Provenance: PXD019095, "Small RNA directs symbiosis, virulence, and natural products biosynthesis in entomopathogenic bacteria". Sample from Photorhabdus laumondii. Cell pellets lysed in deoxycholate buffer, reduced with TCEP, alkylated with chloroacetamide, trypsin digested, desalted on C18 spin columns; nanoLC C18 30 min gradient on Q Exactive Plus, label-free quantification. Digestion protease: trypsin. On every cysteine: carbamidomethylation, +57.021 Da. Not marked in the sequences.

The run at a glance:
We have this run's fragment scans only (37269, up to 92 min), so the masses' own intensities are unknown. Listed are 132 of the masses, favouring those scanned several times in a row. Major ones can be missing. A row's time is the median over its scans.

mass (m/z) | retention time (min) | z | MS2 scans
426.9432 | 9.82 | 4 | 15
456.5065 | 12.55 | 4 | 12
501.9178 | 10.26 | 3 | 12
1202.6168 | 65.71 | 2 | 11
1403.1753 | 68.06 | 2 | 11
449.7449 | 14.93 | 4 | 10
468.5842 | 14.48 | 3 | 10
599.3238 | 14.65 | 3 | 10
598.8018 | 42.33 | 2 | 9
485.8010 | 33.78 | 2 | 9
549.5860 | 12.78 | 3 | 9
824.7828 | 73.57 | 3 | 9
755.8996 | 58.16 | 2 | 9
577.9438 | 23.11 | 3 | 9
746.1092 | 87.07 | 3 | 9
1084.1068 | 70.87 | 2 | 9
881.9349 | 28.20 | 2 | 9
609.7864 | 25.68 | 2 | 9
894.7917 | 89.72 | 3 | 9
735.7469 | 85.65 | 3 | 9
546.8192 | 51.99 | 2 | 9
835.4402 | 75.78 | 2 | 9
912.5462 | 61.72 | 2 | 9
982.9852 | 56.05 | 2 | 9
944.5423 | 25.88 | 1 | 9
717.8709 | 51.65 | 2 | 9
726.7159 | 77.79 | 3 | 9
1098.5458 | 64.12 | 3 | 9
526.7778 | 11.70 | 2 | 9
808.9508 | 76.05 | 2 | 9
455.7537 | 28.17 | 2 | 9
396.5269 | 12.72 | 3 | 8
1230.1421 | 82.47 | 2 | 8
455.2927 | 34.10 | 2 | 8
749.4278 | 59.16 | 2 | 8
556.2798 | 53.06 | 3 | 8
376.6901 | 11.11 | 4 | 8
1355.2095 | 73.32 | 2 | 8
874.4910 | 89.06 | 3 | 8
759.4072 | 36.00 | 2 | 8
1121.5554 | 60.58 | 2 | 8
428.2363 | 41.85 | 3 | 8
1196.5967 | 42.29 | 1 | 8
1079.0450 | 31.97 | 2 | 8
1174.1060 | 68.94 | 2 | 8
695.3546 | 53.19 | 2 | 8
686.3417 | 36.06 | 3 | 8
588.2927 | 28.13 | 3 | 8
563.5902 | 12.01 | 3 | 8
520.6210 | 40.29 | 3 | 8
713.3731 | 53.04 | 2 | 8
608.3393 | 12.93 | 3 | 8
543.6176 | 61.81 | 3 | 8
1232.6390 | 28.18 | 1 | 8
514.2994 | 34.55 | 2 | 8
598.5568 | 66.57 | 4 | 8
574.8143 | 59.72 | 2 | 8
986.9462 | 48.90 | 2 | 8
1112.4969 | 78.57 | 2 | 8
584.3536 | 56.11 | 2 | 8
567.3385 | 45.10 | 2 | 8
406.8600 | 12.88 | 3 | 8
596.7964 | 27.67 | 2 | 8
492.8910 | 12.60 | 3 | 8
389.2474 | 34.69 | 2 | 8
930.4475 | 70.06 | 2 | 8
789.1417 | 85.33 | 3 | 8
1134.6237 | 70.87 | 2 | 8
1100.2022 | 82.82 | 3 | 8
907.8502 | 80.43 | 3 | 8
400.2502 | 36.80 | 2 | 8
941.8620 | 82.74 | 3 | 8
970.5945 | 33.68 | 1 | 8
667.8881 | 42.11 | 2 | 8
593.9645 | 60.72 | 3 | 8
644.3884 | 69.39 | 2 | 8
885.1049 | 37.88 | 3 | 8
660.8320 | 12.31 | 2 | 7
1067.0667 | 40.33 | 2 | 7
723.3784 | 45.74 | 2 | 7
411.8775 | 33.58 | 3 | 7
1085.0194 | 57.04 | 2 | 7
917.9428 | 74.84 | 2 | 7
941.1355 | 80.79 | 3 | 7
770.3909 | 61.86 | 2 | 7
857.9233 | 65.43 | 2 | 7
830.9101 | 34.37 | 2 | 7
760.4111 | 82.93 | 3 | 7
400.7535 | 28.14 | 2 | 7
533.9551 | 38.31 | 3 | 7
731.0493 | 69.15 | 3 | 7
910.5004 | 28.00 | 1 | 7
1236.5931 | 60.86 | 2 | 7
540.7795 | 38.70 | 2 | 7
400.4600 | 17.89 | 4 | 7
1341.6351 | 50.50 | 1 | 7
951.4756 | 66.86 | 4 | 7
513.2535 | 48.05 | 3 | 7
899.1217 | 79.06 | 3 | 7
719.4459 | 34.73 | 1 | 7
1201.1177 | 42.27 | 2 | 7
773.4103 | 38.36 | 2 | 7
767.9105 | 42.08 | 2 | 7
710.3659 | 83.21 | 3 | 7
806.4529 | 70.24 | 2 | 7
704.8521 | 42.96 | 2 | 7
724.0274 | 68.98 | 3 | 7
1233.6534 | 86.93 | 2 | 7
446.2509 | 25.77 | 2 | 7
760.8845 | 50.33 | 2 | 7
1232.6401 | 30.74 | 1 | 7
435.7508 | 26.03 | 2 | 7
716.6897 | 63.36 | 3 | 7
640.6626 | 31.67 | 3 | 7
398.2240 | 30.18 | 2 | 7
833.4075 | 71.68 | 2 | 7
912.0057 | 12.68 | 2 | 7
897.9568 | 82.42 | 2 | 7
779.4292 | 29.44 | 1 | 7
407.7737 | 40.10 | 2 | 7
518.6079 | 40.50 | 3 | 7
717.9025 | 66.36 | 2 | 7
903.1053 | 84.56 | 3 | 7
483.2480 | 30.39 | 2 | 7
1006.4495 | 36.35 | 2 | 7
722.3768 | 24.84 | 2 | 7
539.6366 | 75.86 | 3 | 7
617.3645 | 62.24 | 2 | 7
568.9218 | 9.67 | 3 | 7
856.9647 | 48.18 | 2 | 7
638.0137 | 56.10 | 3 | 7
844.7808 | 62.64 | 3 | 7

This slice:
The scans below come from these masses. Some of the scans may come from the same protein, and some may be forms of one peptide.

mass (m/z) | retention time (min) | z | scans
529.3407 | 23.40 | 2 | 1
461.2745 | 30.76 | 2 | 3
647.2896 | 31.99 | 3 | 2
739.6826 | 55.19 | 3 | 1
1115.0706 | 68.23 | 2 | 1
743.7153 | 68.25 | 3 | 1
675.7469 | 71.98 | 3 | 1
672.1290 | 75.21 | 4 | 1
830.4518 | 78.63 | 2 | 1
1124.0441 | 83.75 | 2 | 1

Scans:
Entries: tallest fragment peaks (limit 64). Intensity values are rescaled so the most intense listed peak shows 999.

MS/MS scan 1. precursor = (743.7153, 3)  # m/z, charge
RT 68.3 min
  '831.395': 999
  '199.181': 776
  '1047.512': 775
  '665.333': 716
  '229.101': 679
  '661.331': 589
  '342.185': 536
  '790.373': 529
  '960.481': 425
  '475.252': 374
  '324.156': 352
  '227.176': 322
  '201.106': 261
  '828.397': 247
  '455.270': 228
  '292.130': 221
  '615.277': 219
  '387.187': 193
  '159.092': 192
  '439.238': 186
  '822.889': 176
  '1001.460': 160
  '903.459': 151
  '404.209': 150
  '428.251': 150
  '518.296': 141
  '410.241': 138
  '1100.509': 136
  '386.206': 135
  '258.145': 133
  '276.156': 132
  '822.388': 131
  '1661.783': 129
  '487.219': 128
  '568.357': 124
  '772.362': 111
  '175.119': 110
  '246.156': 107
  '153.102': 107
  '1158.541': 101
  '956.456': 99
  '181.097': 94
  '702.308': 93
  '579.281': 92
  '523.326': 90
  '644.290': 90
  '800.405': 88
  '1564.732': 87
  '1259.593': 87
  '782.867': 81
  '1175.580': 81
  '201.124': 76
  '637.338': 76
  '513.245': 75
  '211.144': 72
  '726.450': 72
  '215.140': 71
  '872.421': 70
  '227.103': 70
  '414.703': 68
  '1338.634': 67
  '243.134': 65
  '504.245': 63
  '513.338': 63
Ion assignments:
  159.092 imm(W)
  199.181 a2
  201.106 internal PM-CO
  211.144 internal IP
  215.140 internal LE-CO
  227.103 internal PE
  227.176 b2
  229.101 internal PM
  243.134 internal LE
  258.145 y2-H2O
  276.156 y2
  292.130 internal YQ
  324.156 internal PPE
  342.185 internal IPM
  386.206 y3-H2O
  387.187 y3-NH3
  439.238 internal PMLP
  455.270 b4
  475.252 y4
  487.219 internal PPEY
  568.357 b5
  579.281 y10-H2O++
  615.277 internal PPEYQ
  661.331 y5
  665.333 internal PMLPPE
  702.308 internal PPEYQS
  772.362 y6-H2O
  782.867 y13++
  790.373 y6
  822.388 y14-H2O++
  822.889 y14-NH3++
  831.395 y14++
  903.459 y7
  960.481 y8
  1047.512 y9
  1158.541 y10-NH3
  1175.580 y10
  1338.634 y11
  1564.732 y13
  1661.783 y14
Rank 1: LIPMLPPEYQSGLEWAQEK
Certainty: 0.99

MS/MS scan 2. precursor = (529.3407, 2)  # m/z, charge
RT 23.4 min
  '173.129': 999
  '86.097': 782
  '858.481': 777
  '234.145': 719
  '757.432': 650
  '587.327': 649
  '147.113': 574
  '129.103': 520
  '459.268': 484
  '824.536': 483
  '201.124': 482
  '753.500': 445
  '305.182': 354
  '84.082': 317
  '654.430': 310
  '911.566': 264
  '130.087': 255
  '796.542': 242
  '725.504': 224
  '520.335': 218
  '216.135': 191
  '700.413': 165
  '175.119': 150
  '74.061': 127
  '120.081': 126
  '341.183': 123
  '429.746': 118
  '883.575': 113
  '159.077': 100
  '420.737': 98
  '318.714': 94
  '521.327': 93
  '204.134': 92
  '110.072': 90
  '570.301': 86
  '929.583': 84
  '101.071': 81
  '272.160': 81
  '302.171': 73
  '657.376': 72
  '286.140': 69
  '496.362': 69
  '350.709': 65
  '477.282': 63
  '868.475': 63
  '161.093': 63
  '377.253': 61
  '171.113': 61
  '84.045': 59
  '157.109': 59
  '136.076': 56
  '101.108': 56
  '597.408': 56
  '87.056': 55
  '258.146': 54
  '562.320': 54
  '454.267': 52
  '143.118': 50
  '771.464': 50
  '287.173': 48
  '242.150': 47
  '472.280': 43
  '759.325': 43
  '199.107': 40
Ion assignments:
  74.061 imm(T)
  84.082 imm(K-NH3)
  86.097 imm(L/I)
  101.108 imm(K)
  129.103 y1-H2O
  130.087 y1-NH3
  147.113 y1
  216.135 y2-H2O
  234.145 y2
  258.146 internal TGV
  272.160 internal ITG
  287.173 y3-H2O
  305.182 y3
  318.714 b6-H2O++
  377.253 b7++
  496.362 b4
  520.335 parent-H2O++
  562.320 y6
  597.408 b5
  654.430 b6
  725.504 a7
  753.500 b7
  771.464 y8-NH3
  796.542 a8
  824.536 b8
  883.575 a9
  911.566 b9
Rank 1: RILITGVASK
Certainty: 0.99
Probably co-isolated: SLTGLQGQVR (2+), giving y1 175.119, b2 201.124, b3 302.171, y4 459.268, b5 472.280, y5 587.327, y6 700.413, y7 757.432, y8 858.481

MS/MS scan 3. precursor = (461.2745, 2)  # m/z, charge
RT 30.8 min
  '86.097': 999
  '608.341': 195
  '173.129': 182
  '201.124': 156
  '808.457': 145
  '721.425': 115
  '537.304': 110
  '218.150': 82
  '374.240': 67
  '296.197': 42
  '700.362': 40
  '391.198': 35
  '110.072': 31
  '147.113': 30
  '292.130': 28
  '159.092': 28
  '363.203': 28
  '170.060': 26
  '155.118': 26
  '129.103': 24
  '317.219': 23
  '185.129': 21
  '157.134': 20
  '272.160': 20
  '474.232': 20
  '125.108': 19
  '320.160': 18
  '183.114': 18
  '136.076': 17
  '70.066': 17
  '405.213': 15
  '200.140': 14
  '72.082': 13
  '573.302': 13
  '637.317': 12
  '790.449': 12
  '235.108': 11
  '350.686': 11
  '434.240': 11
Ion assignments:
  72.082 imm(V)
  86.097 imm(L/I)
  129.103 y1-H2O
  136.076 imm(Y)
  147.113 y1
  157.134 internal IA-CO
  173.129 a2
  183.114 b2-H2O
  185.129 internal IA
  200.140 y2-H2O
  201.124 b2
  218.150 y2
  235.108 internal AY
  272.160 internal SIA
  292.130 internal AYG
  296.197 b3-H2O
  317.219 y3
  320.160 internal YGV
  374.240 y4
  391.198 internal AYGV
  405.213 internal IAYG
  537.304 y5
  608.341 y6
  721.425 y7
  790.449 y8-H2O
  808.457 y8
Rank 1: LSIAYGVAK
Certainty: 0.99

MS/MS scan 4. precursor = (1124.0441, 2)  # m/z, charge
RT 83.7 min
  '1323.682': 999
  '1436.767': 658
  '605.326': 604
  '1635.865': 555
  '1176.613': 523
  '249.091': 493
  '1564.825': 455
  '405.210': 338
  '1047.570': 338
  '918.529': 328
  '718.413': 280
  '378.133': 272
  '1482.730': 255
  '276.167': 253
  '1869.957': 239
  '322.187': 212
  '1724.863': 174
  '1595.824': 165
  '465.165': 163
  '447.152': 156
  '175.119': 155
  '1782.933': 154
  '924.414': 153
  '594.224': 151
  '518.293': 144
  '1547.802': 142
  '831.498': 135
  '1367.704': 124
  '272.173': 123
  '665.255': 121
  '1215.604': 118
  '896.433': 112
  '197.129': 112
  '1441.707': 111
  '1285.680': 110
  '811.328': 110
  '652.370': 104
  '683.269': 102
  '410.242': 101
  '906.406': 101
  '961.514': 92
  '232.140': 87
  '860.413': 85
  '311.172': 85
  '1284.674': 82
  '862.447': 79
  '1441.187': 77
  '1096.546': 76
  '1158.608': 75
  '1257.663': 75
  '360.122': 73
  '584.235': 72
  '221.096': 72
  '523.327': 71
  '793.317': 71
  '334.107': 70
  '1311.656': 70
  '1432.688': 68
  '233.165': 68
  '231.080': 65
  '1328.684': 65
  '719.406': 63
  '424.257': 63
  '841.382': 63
Ion assignments: nothing assigned
Rank 1: unknown

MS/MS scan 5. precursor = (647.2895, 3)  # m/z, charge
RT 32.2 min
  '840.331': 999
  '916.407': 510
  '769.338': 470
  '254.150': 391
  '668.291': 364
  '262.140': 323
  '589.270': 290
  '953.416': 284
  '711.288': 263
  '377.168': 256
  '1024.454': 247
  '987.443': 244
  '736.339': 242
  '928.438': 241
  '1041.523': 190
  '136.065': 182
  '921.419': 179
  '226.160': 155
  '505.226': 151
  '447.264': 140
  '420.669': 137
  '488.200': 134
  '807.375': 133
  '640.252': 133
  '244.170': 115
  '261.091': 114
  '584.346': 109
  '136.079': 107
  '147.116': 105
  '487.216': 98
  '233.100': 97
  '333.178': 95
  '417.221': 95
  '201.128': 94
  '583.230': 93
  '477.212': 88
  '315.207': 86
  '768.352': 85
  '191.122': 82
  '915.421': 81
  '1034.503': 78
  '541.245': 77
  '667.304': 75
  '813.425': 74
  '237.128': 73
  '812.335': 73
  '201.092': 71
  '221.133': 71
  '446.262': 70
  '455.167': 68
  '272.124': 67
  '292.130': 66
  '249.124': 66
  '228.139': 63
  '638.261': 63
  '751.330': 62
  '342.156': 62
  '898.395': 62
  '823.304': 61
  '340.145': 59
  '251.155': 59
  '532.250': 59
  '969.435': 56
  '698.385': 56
Ion assignments:
  201.092 internal AE
  221.133 internal FT-CO
  249.124 internal FT
  262.140 y2
  292.130 internal YQ
  340.145 b3
  377.168 y3
  420.669 b8++
  455.167 b4
  477.212 b9++
  487.216 y4-H2O
  488.200 y4-NH3
  505.226 y4
  583.230 b5
  640.252 b6
  668.291 y5
  711.288 b7
  751.330 y6-H2O
  769.338 y6
  812.335 a8
  823.304 b8-NH3
  840.331 b8
  898.395 y7-H2O
  916.407 y7
  953.416 b9
  969.435 y8-H2O
  987.443 y8
  1024.454 b10
Rank 1: AMHDQGAELAFTYQN[+0.9840]DK
Certainty: 0.98

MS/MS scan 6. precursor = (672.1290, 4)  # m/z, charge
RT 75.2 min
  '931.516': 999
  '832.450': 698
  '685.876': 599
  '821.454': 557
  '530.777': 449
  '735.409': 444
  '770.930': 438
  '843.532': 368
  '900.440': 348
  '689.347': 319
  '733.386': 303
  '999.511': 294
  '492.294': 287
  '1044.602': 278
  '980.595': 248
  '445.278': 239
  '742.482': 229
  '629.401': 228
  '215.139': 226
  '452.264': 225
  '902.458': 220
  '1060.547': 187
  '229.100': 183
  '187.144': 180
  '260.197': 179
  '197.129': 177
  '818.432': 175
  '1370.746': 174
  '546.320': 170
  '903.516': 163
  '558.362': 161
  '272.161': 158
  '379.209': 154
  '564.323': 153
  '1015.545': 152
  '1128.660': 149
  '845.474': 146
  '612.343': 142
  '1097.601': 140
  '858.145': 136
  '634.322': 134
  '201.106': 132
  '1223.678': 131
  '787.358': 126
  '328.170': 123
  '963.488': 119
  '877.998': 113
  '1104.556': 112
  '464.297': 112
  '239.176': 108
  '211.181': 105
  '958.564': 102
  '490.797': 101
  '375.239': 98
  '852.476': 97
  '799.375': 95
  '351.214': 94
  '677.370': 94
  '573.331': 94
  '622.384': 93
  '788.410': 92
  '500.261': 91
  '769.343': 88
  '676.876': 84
Ion assignments:
  187.144 internal LT-CO
  197.129 internal LT-H2O
  215.139 internal LT
  260.197 y2
  272.161 internal TAV
  379.209 b7-H2O++
  445.278 y4
  464.297 a5
  490.797 y9++
  492.294 b5
  546.320 y10-NH3++
  558.362 y5
  564.323 b11-H2O++
  573.331 b11++
  612.343 y11++
  629.401 y6
  676.876 y12-H2O++
  677.370 y12-NH3++
  685.876 y12++
  735.409 y13++
  742.482 y7
  770.930 y14++
  821.454 y15++
  832.450 b8
  843.532 y8
  858.145 y24+++
  877.998 y16++
  903.516 a9
  931.516 b9
  980.595 y9
  1044.602 b10
  1097.601 y20++
  1223.678 y11
  1370.746 y12
Rank 1: LGLAHPWGVLTAVFDQHTLALGQLK
Certainty: 0.99

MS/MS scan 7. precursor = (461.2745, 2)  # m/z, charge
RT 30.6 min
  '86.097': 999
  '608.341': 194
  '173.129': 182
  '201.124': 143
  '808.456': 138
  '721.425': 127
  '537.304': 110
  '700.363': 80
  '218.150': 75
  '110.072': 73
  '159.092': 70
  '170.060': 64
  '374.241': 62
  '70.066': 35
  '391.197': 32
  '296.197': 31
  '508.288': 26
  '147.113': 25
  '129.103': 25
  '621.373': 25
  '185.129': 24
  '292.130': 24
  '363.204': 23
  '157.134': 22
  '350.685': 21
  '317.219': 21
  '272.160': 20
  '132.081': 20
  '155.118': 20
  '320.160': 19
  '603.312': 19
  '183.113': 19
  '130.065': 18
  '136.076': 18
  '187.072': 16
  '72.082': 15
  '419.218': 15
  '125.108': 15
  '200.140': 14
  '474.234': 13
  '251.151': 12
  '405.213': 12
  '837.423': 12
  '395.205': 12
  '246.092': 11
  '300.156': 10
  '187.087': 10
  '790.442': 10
The same precursor as scan 3 and at about the same time. Shared peaks include that scan's y1, y2, y3, y4, y5, y6, y7 and y8.
Ion assignments:
  72.082 imm(V)
  86.097 imm(L/I)
  129.103 y1-H2O
  136.076 imm(Y)
  147.113 y1
  157.134 internal IA-CO
  173.129 a2
  183.113 b2-H2O
  185.129 internal IA
  200.140 y2-H2O
  201.124 b2
  218.150 y2
  272.160 internal SIA
  292.130 internal AYG
  296.197 b3-H2O
  317.219 y3
  320.160 internal YGV
  374.241 y4
  391.197 internal AYGV
  405.213 internal IAYG
  537.304 y5
  608.341 y6
  721.425 y7
  790.442 y8-H2O
  808.456 y8
Rank 1: LSIAYGVAK
Certainty: 0.99

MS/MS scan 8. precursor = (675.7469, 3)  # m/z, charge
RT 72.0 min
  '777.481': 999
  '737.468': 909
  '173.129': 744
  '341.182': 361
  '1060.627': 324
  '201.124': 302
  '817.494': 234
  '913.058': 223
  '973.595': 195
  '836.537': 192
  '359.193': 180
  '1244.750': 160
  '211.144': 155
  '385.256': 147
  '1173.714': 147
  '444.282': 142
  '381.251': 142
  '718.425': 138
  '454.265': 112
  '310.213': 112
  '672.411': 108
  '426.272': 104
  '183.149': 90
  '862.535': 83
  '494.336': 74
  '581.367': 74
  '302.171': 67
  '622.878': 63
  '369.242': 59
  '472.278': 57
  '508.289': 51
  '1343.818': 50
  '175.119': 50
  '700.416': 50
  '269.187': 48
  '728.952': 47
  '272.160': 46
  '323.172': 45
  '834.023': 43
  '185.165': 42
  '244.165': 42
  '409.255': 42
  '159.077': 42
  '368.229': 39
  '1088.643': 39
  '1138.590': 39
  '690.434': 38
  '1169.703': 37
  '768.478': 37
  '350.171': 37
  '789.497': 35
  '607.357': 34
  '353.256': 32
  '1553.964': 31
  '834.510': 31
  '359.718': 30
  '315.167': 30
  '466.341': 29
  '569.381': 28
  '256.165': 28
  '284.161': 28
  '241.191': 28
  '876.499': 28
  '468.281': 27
Ion assignments:
  159.077 internal TG
  173.129 a2
  175.119 y1
  183.149 internal IP-CO
  201.124 b2
  211.144 internal IP
  256.165 internal AAI
  272.160 internal LTG
  284.161 b3-H2O
  302.171 b3
  310.213 internal PLV
  341.182 b4-H2O
  359.193 b4
  368.229 y3-NH3
  369.242 y7++
  381.251 internal GIPL
  385.256 y3
  444.282 a5
  454.265 b5-H2O
  472.278 b5
  494.336 internal PLVAL
  569.381 y5
  581.367 internal PLVALS
  622.878 y12++
  672.411 y13++
  737.468 y7
  768.478 y15-H2O++
  777.481 y15++
  834.023 y16++
  834.510 b9-H2O
  836.537 y8
  862.535 y17++
  913.058 y18++
  973.595 y9
  1060.627 y10
  1173.714 y11
  1244.750 y12
  1343.818 y13
  1553.964 y15
Rank 1: SLTGIPLVALSHVPAAIPLR
Certainty: 0.99

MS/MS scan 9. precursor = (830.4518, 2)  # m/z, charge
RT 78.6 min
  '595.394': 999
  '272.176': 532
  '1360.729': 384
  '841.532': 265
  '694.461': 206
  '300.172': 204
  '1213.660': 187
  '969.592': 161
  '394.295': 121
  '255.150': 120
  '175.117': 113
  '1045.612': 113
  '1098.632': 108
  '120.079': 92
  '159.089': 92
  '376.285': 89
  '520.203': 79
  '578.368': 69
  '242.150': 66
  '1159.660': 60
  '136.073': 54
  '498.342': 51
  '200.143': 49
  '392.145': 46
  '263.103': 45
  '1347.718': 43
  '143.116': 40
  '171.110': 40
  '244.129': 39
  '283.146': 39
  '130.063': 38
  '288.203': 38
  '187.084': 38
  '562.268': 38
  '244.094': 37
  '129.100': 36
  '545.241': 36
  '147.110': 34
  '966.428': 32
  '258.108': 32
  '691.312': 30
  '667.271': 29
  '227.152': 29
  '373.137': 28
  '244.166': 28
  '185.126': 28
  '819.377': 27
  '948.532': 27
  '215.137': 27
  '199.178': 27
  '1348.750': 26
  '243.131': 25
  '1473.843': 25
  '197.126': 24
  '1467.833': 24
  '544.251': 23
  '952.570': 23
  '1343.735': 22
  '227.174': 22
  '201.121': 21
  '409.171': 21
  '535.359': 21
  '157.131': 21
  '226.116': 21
Ion assignments:
  120.079 imm(F)
  159.089 imm(W)
  175.117 y1
  197.126 internal VP
  199.178 internal LL-CO
  227.174 internal LL
  258.108 internal EQ
  263.103 internal FD
  272.176 a2
  288.203 y2
  300.172 b2
  373.137 internal DEQ
  392.145 internal FDE
  498.342 y4
  520.203 internal FDEQ
  562.268 b4
  578.368 y5-NH3
  595.394 y5
  691.312 b5
  694.461 y6
  819.377 b6
  841.532 y7
  952.570 y8-NH3
  969.592 y8
  1098.632 y9
  1213.660 y10
  1360.729 y11
Rank 1: WIFDEQFVPPLLR
Certainty: 0.99

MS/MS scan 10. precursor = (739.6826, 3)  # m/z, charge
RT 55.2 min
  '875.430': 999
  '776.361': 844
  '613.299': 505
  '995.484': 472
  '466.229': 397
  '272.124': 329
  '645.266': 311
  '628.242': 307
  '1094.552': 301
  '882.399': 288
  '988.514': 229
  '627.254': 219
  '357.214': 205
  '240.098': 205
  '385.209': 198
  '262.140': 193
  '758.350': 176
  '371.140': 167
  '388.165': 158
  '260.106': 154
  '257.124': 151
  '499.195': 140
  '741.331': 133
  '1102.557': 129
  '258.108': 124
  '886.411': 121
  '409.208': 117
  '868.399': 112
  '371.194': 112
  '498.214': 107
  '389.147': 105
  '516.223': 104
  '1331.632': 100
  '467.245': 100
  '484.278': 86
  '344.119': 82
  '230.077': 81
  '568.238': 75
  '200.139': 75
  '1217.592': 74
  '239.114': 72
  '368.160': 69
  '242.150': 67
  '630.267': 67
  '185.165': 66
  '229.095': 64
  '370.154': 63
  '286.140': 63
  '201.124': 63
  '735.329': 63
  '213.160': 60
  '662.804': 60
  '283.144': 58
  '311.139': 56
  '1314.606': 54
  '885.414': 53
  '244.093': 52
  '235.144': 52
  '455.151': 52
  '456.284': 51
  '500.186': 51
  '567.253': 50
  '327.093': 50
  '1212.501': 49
Ion assignments: nothing assigned
Rank 1: no confident match
Seems to contain ions of: QQMQELQNNNIVYFGFDK (3+), giving b2 257.124, y2 262.140, b3 388.165, y3 409.208, y4 466.229, b4 516.223, y5 613.299, b5 645.266, b6 758.350, y6 776.361, y7 875.430, b7 886.411, y8 988.514, y9 1102.557

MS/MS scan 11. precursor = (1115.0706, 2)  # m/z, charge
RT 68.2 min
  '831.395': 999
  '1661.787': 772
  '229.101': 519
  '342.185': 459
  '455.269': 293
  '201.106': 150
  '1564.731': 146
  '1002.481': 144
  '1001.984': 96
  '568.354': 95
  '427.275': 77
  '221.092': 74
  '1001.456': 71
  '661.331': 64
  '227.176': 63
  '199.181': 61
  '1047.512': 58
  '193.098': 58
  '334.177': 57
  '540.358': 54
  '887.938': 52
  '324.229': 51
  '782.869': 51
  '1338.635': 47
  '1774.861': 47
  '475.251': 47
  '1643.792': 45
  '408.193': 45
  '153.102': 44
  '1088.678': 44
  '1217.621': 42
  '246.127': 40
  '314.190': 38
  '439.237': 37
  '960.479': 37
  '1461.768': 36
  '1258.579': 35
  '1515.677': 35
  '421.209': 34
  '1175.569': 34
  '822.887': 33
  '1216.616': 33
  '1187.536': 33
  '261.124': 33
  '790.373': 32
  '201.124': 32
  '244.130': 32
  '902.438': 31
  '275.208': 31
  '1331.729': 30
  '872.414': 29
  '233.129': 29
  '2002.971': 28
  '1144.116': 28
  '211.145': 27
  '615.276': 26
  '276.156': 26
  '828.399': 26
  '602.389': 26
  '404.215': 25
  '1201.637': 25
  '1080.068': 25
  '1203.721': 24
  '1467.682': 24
Same neutral mass as scan 1, in a different charge state and at about the same time. Shared peaks include that scan's y8, y9, y10, y11, y13, y13++, y14 and y14++.
Ion assignments:
  199.181 a2
  201.106 internal PM-CO
  211.145 internal IP
  227.176 b2
  229.101 internal PM
  276.156 y2
  324.229 b3
  342.185 internal IPM
  404.215 y3
  427.275 a4
  439.237 internal PMLP
  455.269 b4
  475.251 y4
  540.358 a5
  568.354 b5
  615.276 internal PPEYQ
  661.331 y5
  782.869 y13++
  790.373 y6
  822.887 y14-NH3++
  831.395 y14++
  887.938 y15++
  960.479 y8
  1001.984 y17++
  1002.481 y17++ isotope
  1047.512 y9
  1175.569 y10
  1338.635 y11
  1467.682 y12
  1564.731 y13
  1661.787 y14
  1774.861 y15
  2002.971 y17
Rank 1: LIPMLPPEYQSGLEWAQEK
Certainty: 0.99

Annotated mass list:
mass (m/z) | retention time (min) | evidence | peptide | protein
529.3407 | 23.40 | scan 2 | RILITGVASK | fabI
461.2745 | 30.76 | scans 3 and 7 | LSIAYGVAK | fabI
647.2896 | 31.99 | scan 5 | AMHDQGAELAFTYQN[+0.9840]DK | fabI
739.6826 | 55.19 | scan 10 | unknown | -
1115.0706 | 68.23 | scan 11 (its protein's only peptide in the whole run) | LIPMLPPEYQSGLEWAQEK | purK (rests on one peptide)
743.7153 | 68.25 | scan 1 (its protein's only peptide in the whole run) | LIPMLPPEYQSGLEWAQEK | purK (rests on one peptide)
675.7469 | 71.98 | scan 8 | SLTGIPLVALSHVPAAIPLR | Photorhabdus luminescens subsp. laumondii TTO1 complete genome segment 12/17 (Q7N242)
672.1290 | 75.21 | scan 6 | LGLAHPWGVLTAVFDQHTLALGQLK | Photorhabdus luminescens subsp. laumondii TTO1 complete genome segment 12/17 (Q7N242)
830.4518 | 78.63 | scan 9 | WIFDEQFVPPLLR | Photorhabdus luminescens subsp. laumondii TTO1 complete genome segment 12/17 (Q7N242)
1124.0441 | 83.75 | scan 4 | unknown | -

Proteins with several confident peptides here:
- Scans 2, 3, 5 and 7: 3 peptides of Enoyl-[acyl-carrier-protein] reductase [NADH] (fabI, A0A6L9JFZ7). These scans cover residues 8-43 of its 262 residues.
- Scans 6, 8 and 9: 3 peptides of Photorhabdus luminescens subsp. laumondii TTO1 complete genome segment 12/17 (plu3260, Q7N242). These scans cover residues 36-60, 181-193 and 385-404 of its 449 residues.